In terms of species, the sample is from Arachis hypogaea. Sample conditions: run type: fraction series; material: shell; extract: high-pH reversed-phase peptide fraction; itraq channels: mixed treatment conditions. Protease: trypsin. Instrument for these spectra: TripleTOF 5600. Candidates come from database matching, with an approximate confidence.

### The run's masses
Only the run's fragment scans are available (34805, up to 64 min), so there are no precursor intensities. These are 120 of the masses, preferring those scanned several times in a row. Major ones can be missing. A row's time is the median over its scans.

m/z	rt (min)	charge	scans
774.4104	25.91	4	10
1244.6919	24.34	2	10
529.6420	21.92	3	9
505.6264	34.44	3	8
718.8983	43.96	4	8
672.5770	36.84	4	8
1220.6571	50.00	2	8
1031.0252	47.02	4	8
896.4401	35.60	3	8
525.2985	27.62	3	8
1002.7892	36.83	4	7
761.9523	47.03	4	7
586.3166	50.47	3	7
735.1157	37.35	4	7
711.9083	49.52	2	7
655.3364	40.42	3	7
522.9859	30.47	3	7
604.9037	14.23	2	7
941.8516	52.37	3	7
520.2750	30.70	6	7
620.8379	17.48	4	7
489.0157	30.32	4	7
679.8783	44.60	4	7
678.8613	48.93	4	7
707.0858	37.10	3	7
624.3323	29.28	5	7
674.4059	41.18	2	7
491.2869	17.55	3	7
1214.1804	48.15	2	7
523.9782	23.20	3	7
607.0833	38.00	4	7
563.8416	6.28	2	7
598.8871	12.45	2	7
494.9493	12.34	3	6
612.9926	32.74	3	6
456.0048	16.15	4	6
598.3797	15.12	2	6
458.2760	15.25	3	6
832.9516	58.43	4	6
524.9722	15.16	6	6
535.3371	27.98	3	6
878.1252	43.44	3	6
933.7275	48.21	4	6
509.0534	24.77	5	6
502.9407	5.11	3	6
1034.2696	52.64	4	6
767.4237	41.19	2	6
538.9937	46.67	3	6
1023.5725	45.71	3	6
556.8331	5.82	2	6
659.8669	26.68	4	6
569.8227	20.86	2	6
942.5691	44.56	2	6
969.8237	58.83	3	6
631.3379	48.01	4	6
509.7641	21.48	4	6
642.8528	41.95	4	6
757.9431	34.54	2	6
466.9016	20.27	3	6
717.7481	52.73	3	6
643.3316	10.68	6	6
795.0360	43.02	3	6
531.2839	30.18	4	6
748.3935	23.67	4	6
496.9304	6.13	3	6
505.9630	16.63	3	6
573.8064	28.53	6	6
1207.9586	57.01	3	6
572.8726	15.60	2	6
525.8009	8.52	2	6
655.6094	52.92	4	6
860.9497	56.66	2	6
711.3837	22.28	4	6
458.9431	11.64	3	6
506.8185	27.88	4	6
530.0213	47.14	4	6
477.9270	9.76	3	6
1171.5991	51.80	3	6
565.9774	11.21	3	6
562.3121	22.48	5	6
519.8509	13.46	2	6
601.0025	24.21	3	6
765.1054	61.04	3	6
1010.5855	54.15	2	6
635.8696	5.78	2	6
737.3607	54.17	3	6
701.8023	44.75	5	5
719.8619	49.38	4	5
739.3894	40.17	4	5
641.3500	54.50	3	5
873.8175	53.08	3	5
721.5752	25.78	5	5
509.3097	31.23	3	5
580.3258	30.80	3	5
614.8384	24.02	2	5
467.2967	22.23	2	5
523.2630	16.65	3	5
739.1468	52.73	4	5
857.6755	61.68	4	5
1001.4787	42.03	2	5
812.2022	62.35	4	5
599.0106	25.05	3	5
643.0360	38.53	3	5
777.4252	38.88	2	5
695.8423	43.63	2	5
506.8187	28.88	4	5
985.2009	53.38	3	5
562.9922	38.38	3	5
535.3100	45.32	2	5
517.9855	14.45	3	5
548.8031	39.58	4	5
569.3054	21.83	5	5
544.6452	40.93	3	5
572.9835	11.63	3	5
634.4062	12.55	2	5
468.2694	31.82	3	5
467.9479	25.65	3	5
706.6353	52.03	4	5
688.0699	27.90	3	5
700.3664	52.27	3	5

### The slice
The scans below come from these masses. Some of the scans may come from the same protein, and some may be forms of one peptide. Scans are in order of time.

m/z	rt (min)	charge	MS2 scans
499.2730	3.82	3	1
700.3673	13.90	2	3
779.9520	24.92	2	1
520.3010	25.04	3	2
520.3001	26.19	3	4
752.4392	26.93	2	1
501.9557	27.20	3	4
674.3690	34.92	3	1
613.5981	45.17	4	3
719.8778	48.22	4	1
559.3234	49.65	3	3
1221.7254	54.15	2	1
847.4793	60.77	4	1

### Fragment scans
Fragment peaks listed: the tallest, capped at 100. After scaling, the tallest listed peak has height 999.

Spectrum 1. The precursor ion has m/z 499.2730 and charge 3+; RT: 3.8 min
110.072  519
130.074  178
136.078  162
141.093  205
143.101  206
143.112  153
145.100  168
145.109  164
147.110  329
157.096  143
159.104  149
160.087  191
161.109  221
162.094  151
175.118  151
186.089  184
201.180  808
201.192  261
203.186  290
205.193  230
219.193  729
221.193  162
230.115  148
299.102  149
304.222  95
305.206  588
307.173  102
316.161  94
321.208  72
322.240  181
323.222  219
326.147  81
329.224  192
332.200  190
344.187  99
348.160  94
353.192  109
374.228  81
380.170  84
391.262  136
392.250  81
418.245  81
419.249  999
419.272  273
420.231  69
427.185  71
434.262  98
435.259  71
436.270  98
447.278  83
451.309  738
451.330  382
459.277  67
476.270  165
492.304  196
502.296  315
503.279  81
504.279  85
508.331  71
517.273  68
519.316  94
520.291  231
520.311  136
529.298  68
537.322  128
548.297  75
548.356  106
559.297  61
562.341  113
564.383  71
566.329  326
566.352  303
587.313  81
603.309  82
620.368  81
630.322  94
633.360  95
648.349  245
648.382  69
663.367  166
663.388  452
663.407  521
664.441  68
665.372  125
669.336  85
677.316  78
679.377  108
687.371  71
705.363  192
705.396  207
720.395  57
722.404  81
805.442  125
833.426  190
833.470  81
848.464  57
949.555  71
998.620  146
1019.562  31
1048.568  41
Ion assignments: 451.31: y_1+ +K[iTRAQ8plex]; 566.35: y_2+ +D; 663.41: y_3+ +P; 332.20: y_3++; 848.46: y_5+ +GQ; 419.25: b_1+ +[iTRAQ8plex]-N; 520.31: b_2+ +T; 648.35: b_3+ +Q; 705.40: b_4+ +G; 833.43: b_5+ +Q; 502.30: b_2-H2O+; 503.28: b_2-NH3+; 687.37: b_4-H2O+; 391.26: a_1+; 492.30: a_2+; 620.37: a_3+; 805.44: a_5+
Peptide candidates:
1. [iTRAQ8plex]-NTQGQPDK[iTRAQ8plex] - medium
From: Malic enzyme (Ahy_B02g058031, A0A445ADN6), if the peptide is right

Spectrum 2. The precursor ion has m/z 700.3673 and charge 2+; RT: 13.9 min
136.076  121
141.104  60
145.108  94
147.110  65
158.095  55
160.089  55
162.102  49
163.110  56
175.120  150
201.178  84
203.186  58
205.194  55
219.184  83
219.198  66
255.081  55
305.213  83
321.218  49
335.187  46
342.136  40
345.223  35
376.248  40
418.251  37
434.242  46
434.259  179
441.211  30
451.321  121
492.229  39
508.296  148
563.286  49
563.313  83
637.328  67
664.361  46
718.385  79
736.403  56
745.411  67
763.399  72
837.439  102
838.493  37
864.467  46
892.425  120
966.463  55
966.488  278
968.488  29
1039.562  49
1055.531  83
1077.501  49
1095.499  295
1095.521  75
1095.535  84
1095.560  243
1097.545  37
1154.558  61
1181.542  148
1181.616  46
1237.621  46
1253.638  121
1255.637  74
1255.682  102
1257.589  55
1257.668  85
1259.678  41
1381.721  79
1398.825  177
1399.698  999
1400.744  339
Ion assignments: 175.12: y_1+ +R; 345.22: y_3+ +VA; 508.30: y_4+ +Y; 637.33: y_5+ +E; 736.40: y_6+ +V; 837.44: y_7+ +T; 966.49: y_8+ +E; 434.26: b_1+ +[iTRAQ8plex]-E; 763.40: b_4+ +ETV; 1055.53: b_6+ +EY; 158.10: y_1-NH3+; 718.39: y_6-H2O+; 745.41: b_4-H2O+; 136.08: Y immonium; 305.21: tag ion
Peptide candidates:
1. [iTRAQ8plex]-EETVEYVAR - high
From: Malic enzyme (Ahy_B02g058031, A0A445ADN6)

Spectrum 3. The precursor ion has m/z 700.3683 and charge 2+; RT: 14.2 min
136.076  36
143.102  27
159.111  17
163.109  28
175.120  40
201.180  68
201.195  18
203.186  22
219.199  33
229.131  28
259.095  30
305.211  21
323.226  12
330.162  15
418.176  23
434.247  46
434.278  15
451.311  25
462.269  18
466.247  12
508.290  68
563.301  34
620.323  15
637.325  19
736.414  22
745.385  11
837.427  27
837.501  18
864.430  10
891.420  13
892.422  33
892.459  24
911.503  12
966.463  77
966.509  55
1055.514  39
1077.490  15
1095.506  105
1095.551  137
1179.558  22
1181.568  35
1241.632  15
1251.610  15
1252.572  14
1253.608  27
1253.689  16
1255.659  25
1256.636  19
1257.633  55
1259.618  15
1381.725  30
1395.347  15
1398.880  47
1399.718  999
The same precursor as scan 2 and at about the same time. Shared peaks include scan 2's b_6+, y_1+, y_4+ and y_5+.
Ion assignments: 175.12: y_1+ +R; 508.29: y_4+ +YVA; 637.33: y_5+ +E; 563.30: b_2+ +[iTRAQ8plex]-EE; 892.46: b_5+ +TVE; 1055.51: b_6+ +Y; 229.13: y_2-NH3+; 136.08: Y immonium
Peptide candidates:
1. [iTRAQ8plex]-EETVEYVAR - fairly high
From: Malic enzyme (Ahy_B02g058031, A0A445ADN6)

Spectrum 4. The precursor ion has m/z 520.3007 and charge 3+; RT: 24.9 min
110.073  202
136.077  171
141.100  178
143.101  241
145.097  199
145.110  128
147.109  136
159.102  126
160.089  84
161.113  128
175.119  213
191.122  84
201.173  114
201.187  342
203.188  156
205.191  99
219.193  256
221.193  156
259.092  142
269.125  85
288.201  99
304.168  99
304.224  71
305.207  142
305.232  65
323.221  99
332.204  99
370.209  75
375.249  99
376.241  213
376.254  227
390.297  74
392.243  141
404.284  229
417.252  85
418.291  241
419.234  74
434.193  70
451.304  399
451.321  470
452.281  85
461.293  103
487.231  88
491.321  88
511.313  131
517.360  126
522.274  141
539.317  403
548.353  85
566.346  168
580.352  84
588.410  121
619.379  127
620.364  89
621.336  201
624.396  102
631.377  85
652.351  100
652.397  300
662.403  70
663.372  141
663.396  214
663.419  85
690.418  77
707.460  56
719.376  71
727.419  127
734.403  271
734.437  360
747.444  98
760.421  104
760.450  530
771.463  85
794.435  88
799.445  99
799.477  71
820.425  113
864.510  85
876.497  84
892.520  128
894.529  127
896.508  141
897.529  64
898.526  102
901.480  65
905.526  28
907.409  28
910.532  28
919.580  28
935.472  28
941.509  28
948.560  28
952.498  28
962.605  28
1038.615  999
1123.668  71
Ion assignments: 451.32: y_1+ +K[iTRAQ8plex]; 566.35: y_2+ +D; 663.40: y_3+ +P; 332.20: y_3++; 760.45: y_4+ +P; 376.25: b_1+ +[iTRAQ8plex]-A; 539.32: b_2+ +Y; 652.40: b_3+ +L; 799.48: b_4+ +F; 896.51: b_5+ +P; 511.31: a_2+; 624.40: a_3+; 136.08: Y immonium
Peptide candidates:
1. [iTRAQ8plex]-AYLFPPDK[iTRAQ8plex] - high
From: monodehydroascorbate reductase (NADH) (Ahy_B03g064228, A0A444ZZ66)

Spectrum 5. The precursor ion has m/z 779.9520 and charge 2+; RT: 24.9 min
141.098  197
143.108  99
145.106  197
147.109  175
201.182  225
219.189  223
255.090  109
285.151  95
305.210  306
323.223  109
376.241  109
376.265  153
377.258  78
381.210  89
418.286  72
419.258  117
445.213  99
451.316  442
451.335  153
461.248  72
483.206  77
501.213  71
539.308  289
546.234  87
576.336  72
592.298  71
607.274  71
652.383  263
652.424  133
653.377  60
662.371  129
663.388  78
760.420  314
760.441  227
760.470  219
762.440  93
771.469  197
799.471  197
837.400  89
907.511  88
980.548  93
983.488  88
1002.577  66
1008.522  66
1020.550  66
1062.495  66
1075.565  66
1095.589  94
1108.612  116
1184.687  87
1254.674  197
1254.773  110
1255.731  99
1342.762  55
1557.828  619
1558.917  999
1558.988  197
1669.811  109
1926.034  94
The same neutral mass as scan 4, at another charge and at about the same time. The peaks in common include that scan's b_2+, b_3+, b_4+, y_1+, y_3+ and y_4+.
Ion assignments: 451.32: y_1+ +K[iTRAQ8plex]; 663.39: y_3+ +PD; 760.44: y_4+ +P; 907.51: y_5+ +F; 376.24: b_1+ +[iTRAQ8plex]-A; 539.31: b_2+ +Y; 652.38: b_3+ +L; 799.47: b_4+ +F; 1108.61: b_7+ +PPD; 1002.58: y_6-H2O+; 771.47: a_4+; 305.21: tag ion
Peptide candidates:
1. [iTRAQ8plex]-AYLFPPDK[iTRAQ8plex] - fairly high
From: monodehydroascorbate reductase (NADH) (Ahy_B03g064228, A0A444ZZ66)

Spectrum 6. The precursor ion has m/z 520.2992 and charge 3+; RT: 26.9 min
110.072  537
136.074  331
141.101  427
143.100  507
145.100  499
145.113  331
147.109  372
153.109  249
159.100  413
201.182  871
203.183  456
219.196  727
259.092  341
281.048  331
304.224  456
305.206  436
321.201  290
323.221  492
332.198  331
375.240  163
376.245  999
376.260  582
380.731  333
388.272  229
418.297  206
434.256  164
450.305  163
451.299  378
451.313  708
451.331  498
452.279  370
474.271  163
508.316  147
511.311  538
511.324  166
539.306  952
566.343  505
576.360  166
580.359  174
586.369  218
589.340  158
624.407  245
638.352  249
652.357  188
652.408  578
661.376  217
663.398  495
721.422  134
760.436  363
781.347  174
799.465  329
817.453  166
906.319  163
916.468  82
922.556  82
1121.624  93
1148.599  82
Same precursor as scan 4, but 2 min later. Shared peaks include scan 4's b_2+, b_3+, b_4+, y_1+, y_2+, y_3+, y_3++ and y_4+.
Ion assignments: 451.31: y_1+ +K[iTRAQ8plex]; 566.34: y_2+ +D; 663.40: y_3+ +P; 332.20: y_3++; 760.44: y_4+ +P; 380.73: y_4++; 376.25: b_1+ +[iTRAQ8plex]-A; 539.31: b_2+ +Y; 652.41: b_3+ +L; 799.47: b_4+ +F; 511.32: a_2+; 624.41: a_3+; 136.07: Y immonium
Peptide candidates:
1. [iTRAQ8plex]-AYLFPPDK[iTRAQ8plex] - high
From: monodehydroascorbate reductase (NADH) (Ahy_B03g064228, A0A444ZZ66)

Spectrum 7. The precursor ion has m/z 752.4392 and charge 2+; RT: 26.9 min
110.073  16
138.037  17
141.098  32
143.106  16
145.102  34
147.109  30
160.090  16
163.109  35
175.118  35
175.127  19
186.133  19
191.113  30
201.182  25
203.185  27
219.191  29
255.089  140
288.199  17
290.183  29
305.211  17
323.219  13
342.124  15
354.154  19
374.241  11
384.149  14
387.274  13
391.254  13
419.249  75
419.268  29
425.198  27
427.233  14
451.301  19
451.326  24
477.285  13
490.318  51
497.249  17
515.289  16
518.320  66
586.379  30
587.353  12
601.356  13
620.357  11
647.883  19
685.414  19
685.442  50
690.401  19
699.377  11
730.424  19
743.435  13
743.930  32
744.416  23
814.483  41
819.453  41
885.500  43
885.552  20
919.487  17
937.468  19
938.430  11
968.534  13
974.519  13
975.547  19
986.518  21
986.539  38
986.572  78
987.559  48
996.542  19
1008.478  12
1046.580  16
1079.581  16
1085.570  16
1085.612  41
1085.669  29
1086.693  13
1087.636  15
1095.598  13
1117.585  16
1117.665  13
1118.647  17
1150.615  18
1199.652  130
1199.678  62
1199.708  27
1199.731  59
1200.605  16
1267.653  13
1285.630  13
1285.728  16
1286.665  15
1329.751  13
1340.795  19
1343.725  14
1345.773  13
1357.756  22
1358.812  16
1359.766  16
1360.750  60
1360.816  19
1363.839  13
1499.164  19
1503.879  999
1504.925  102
Ion assignments: 175.12: y_1+ +R; 288.20: y_2+ +L; 387.27: y_3+ +V; 685.44: y_7+; 814.48: y_8+ +E; 885.50: y_9+ +A; 986.57: y_10+ +T; 1085.61: y_11+ +V; 419.25: b_1+ +[iTRAQ8plex]-N; 518.32: b_2+ +V; 690.40: b_4+ +TA; 819.45: b_5+ +E; 975.55: b_7+ +VG; 1046.58: b_8+ +A; 1329.75: b_11+ +AVL; 968.53: y_10-H2O+; 601.36: b_3-H2O+; 1199.65: b_10-NH3+; 391.25: a_1+; 490.32: a_2+; 743.44: precursor-H2O++; 743.93: precursor-NH3++; 1503.88: precursor+; 305.21: tag ion
Peptide candidates:
1. [iTRAQ8plex]-NVTAEVGAAVLR - high
From: Malic enzyme (Ahy_B02g058031, A0A445ADN6)

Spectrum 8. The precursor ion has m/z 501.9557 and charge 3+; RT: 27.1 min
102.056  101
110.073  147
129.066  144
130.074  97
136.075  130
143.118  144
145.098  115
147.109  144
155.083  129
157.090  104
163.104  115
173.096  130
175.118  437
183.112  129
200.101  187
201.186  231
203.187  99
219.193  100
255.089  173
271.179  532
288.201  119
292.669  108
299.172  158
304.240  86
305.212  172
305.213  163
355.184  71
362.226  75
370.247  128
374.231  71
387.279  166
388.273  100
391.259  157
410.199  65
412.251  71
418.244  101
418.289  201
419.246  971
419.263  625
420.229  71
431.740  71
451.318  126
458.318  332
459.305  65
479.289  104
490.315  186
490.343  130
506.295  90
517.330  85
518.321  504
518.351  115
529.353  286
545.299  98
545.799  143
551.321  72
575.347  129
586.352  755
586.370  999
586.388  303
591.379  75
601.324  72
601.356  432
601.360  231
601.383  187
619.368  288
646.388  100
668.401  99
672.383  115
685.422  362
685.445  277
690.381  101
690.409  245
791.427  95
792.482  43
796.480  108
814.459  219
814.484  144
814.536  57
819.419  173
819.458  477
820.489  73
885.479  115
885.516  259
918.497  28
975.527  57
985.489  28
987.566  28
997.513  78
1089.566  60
The same neutral mass as scan 7, at another charge and at about the same time. Recurring here: scan 7's b_5+, b_7+, y_1+, y_2+, y_3+, y_7+, y_8+ and y_9+.
Ion assignments: 175.12: y_1+ +R; 288.20: y_2+ +L; 387.28: y_3+ +V; 529.35: y_5+ +AA; 586.37: y_6+ +G; 685.45: y_7+ +V; 814.48: y_8+ +E; 885.52: y_9+ +A; 419.26: b_1+ +[iTRAQ8plex]-N; 518.32: b_2+ +V; 619.37: b_3+ +T; 690.41: b_4+ +A; 819.46: b_5+ +E; 975.53: b_7+ +VG; 271.18: y_2-NH3+; 370.25: y_3-NH3+; 668.40: y_7-NH3+; 796.48: y_8-H2O+; 601.36: b_3-H2O+; 391.26: a_1+; 591.38: a_3+; 299.17: VGAA internal; 102.06: E immonium; 305.21: tag ion
Peptide candidates:
1. [iTRAQ8plex]-NVTAEVGAAVLR - high
From: Malic enzyme (Ahy_B02g058031, A0A445ADN6)

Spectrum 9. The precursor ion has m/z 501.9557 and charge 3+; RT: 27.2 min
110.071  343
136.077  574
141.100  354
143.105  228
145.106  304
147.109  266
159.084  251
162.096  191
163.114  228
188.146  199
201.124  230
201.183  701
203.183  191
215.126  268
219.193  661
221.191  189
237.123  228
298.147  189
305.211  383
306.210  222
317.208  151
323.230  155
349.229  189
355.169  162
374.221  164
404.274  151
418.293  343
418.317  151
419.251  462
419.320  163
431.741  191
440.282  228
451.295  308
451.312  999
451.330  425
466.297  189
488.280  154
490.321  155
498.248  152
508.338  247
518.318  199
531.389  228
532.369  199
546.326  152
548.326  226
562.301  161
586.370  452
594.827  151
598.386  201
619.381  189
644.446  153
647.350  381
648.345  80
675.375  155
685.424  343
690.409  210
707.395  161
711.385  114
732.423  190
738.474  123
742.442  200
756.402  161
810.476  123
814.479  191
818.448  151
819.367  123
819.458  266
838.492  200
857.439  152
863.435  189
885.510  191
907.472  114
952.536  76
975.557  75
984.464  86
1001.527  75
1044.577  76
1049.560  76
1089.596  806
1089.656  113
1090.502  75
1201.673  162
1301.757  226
Same precursor as scan 8 and at about the same time. The peaks in common include that scan's b_1+, b_2+, b_3+, b_4+, b_5+, y_6+, y_8+ and y_9+.
Ion assignments: 586.37: y_6+; 685.42: y_7+ +V; 814.48: y_8+ +E; 885.51: y_9+ +A; 419.25: b_1+ +[iTRAQ8plex]-N; 518.32: b_2+ +V; 619.38: b_3+ +T; 690.41: b_4+ +A; 819.46: b_5+ +E; 975.56: b_7+ +VG; 490.32: a_2+; 305.21: tag ion
Peptide candidates:
1. [iTRAQ8plex]-NVTAEVGAAVLR - fairly high
From: Malic enzyme (Ahy_B02g058031, A0A445ADN6)

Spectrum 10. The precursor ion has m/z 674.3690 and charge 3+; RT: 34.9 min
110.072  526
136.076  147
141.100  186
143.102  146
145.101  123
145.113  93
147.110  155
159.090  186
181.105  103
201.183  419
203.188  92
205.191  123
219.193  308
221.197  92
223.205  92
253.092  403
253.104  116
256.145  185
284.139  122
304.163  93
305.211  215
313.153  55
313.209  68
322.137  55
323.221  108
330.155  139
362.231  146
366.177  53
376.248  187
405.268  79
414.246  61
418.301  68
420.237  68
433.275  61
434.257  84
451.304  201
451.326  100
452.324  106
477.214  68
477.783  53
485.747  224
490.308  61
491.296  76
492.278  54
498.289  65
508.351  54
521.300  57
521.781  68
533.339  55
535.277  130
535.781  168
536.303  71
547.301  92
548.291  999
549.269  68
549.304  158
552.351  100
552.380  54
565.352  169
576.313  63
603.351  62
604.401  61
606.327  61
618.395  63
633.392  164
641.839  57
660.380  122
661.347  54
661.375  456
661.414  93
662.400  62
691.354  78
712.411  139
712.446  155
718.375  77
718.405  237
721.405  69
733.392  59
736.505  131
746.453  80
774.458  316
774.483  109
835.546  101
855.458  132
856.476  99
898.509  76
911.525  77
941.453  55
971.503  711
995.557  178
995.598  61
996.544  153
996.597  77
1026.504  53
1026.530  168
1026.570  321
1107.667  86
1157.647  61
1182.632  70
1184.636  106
Ion assignments: 451.33: y_1+ +K[iTRAQ8plex]; 565.35: y_2+ +N; 898.51: y_4+ +WF; 995.56: y_5+ +P; 498.29: y_5++; 362.23: b_1+ +[iTRAQ8plex]-G; 433.28: b_2+ +A; 548.29: b_3+ +D; 661.38: b_4+ +I; 774.46: b_5+ +L; 911.53: b_6+ +H; 1026.57: b_7+ +D; 366.18: LHD internal; 110.07: H immonium; 159.09: W immonium; 305.21: tag ion
Peptide candidates:
1. [iTRAQ8plex]-GADILHDPWFNK[iTRAQ8plex] - high
From: Malic enzyme (Ahy_B02g058031, A0A445ADN6)

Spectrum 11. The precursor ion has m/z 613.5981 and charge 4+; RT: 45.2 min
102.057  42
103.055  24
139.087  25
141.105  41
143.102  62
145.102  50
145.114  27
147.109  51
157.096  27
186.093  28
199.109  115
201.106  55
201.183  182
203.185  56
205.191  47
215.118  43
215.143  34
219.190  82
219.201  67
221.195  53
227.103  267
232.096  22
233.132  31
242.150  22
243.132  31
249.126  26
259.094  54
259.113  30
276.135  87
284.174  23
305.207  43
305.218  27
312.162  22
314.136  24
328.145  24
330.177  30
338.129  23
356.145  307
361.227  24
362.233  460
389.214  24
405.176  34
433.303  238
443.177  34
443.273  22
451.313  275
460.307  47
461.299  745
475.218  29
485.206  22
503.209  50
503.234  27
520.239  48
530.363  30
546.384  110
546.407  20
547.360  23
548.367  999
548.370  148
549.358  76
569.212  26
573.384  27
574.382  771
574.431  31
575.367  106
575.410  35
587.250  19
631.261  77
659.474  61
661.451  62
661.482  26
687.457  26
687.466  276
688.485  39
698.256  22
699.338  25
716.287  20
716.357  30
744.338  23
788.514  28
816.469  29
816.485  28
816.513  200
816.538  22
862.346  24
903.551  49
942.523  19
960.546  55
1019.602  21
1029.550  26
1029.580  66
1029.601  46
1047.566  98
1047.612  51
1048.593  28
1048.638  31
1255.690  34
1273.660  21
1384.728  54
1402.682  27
Ion assignments: 451.31: y_1+ +K[iTRAQ8plex]; 548.37: y_2+ +P; 661.45: y_3+ +L; 362.23: b_1+ +[iTRAQ8plex]-G; 461.30: b_2+ +V; 574.38: b_3+ +L; 687.47: b_4+ +L; 816.51: b_5+ +E; 903.55: b_6+ +S; 1047.61: b_8+ +GS; 1029.58: b_8-H2O+; 1255.69: b_10-H2O+; 1384.73: b_11-H2O+; 433.30: a_2+; 546.38: a_3+; 659.47: a_4+; 788.51: a_5+; 1019.60: a_8+; 199.11: PE-CO internal; 227.10: PE internal; 242.15: QL internal; 243.13: LE internal; 276.14: FQ internal; 356.15: PEE internal; 389.21: FQL internal; 405.18: EFQ internal; 443.18: SPEE internal; 503.21: PEEF internal
Peptide candidates:
1. [iTRAQ8plex]-GVLLESGSPEEFQLLPK[iTRAQ8plex] - high
From: monodehydroascorbate reductase (NADH) (Ahy_B03g064228, A0A444ZZ66)

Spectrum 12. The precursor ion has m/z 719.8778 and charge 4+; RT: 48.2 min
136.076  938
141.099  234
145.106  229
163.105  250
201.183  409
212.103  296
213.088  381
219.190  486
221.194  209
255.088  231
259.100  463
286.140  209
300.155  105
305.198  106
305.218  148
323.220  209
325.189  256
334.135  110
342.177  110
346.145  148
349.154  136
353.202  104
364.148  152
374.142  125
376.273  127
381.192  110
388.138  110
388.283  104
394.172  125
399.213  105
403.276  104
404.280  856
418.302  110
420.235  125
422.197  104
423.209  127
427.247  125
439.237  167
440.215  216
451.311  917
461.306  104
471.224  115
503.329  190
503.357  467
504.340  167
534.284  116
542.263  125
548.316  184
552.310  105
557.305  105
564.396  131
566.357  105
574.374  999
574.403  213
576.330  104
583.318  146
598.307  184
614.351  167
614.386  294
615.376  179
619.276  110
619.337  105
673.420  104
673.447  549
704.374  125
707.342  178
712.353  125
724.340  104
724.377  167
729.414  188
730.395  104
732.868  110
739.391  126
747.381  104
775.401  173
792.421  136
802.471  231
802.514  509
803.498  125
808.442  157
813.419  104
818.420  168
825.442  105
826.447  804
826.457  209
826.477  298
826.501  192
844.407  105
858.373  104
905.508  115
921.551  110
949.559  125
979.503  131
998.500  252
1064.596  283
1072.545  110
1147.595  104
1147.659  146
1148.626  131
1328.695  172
Ion assignments: none made
Peptide candidates: none found

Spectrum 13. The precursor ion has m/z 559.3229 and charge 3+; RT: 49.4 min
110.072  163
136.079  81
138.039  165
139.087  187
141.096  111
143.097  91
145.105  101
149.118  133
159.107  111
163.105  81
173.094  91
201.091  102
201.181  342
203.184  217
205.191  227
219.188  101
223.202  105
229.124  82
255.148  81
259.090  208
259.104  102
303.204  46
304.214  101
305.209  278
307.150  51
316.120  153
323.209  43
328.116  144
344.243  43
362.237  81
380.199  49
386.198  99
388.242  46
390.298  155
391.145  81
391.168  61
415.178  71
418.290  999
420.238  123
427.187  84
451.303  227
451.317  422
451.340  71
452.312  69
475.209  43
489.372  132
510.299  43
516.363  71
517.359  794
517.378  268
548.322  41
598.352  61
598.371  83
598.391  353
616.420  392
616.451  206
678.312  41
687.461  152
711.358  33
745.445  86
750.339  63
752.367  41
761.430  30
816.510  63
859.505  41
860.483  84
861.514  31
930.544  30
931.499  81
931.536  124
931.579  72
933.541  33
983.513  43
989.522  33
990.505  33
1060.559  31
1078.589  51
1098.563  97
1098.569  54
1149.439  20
Ion assignments: 451.32: y_1+ +K[iTRAQ8plex]; 598.39: y_2+ +F; 745.45: y_3+ +F; 860.48: y_4+ +D; 989.52: y_5+ +E; 1060.56: y_6+ +A; 420.24: y_8+++ +VV; 418.29: b_1+ +[iTRAQ8plex]-I; 517.36: b_2+ +V; 687.46: b_4+ +VA; 816.51: b_5+ +E; 931.54: b_6+ +D; 1078.59: b_7+ +F; 390.30: a_1+; 489.37: a_2+; 415.18: VAED internal; 305.21: tag ion
Peptide candidates:
1. [iTRAQ8plex]-IVVAEDFFK[iTRAQ8plex] - fairly high
From: Germin-like protein (Ahy_A06g027602, A0A445CP63)

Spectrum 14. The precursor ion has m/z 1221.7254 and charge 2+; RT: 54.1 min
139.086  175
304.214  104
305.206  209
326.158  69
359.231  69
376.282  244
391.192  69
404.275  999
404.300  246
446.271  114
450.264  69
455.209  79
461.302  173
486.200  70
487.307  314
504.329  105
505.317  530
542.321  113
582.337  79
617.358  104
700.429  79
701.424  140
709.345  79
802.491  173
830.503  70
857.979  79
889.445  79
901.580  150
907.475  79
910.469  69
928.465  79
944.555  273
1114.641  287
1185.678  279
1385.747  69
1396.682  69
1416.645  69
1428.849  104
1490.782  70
Ion assignments: 359.23: y_3+ +LAR; 446.27: y_4+ +S; 830.50: y_8+; 944.56: y_9+ +N; 1114.64: y_11+ +GL; 1185.68: y_12+ +A; 404.28: b_1+ +[iTRAQ8plex]-V; 505.32: b_2+ +T; 802.49: b_5+ +PVT; 901.58: b_6+ +V; 542.32: y_5-NH3+; 487.31: b_2-H2O+; 376.28: a_1+
Peptide candidates:
1. [iTRAQ8plex]-VTPVTVNELAGLNTLGISLAR - fairly high
From: Germin-like protein (Ahy_A06g027602, A0A445CP63)

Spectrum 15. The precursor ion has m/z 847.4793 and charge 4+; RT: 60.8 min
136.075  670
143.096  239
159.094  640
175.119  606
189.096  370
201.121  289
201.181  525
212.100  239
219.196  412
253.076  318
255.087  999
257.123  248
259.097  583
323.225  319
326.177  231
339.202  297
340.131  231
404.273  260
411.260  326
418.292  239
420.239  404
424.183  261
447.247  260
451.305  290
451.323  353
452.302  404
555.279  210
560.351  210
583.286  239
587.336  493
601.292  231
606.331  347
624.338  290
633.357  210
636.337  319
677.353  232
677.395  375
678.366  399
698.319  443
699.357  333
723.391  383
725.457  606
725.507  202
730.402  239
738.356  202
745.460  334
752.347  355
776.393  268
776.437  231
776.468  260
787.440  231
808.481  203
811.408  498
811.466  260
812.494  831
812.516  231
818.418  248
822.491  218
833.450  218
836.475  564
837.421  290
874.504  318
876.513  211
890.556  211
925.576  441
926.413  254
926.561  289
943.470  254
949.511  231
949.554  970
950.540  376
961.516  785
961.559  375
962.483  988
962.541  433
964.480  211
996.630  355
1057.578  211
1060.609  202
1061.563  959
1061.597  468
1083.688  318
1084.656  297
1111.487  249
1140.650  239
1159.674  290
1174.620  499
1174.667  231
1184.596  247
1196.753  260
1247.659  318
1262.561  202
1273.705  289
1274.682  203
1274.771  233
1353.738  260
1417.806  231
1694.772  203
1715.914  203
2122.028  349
Ion assignments: 175.12: y_1+ +R; 874.50: y_8+; 961.52: y_9+ +S; 1060.61: y_10+ +V; 1174.62: y_11+ +N; 1273.71: y_12+ +V; 723.39: b_4+; 836.48: b_5+ +L; 949.55: b_6+ +L; 1159.67: b_8+ +PL
Peptide candidates:
1. [iTRAQ8plex]-TTESLLPLLQLSDSPTIVNVSSSLGILER - fairly high
From: (+)-neomenthol dehydrogenase (Ahy_A02g009450, A0A445EH18)

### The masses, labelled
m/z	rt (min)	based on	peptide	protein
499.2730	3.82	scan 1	[iTRAQ8plex]-NTQGQPDK[iTRAQ8plex] (uncertain)	Malic enzyme (A0A445ADN6), if the peptide is right
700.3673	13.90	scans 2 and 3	[iTRAQ8plex]-EETVEYVAR	Malic enzyme (A0A445ADN6)
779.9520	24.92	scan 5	[iTRAQ8plex]-AYLFPPDK[iTRAQ8plex]	monodehydroascorbate reductase (NADH) (A0A444ZZ66)
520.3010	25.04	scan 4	[iTRAQ8plex]-AYLFPPDK[iTRAQ8plex]	monodehydroascorbate reductase (NADH) (A0A444ZZ66)
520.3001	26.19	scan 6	[iTRAQ8plex]-AYLFPPDK[iTRAQ8plex]	monodehydroascorbate reductase (NADH) (A0A444ZZ66)
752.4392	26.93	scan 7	[iTRAQ8plex]-NVTAEVGAAVLR	Malic enzyme (A0A445ADN6)
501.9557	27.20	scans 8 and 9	[iTRAQ8plex]-NVTAEVGAAVLR	Malic enzyme (A0A445ADN6)
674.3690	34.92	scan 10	[iTRAQ8plex]-GADILHDPWFNK[iTRAQ8plex]	Malic enzyme (A0A445ADN6)
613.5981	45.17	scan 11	[iTRAQ8plex]-GVLLESGSPEEFQLLPK[iTRAQ8plex]	monodehydroascorbate reductase (NADH) (A0A444ZZ66)
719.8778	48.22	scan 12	unlabelled	-
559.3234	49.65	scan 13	[iTRAQ8plex]-IVVAEDFFK[iTRAQ8plex]	Germin-like protein (A0A445CP63)
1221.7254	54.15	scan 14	[iTRAQ8plex]-VTPVTVNELAGLNTLGISLAR	Germin-like protein (A0A445CP63)
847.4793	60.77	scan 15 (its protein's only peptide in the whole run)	[iTRAQ8plex]-TTESLLPLLQLSDSPTIVNVSSSLGILER	(+)-neomenthol dehydrogenase (A0A445EH18) (rests on one peptide)

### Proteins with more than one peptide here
- Scans 2, 3, 7, 8, 9 and 10: 3 peptides of Malic enzyme (Ahy_B02g058031, A0A445ADN6). These scans cover residues 33-44, 546-557 and 582-590 of its 604 residues. Scan 1 may belong here too.
- Scans 4, 5, 6 and 11: 2 peptides of monodehydroascorbate reductase (NADH) (Ahy_B03g064228, A0A444ZZ66). These scans cover residues 108-115 and 445-461 of its 497 residues.
- Scans 13 and 14: 2 peptides of Germin-like protein (Ahy_A06g027602, A0A445CP63). These scans cover residues 76-84 and 99-119 of its 246 residues.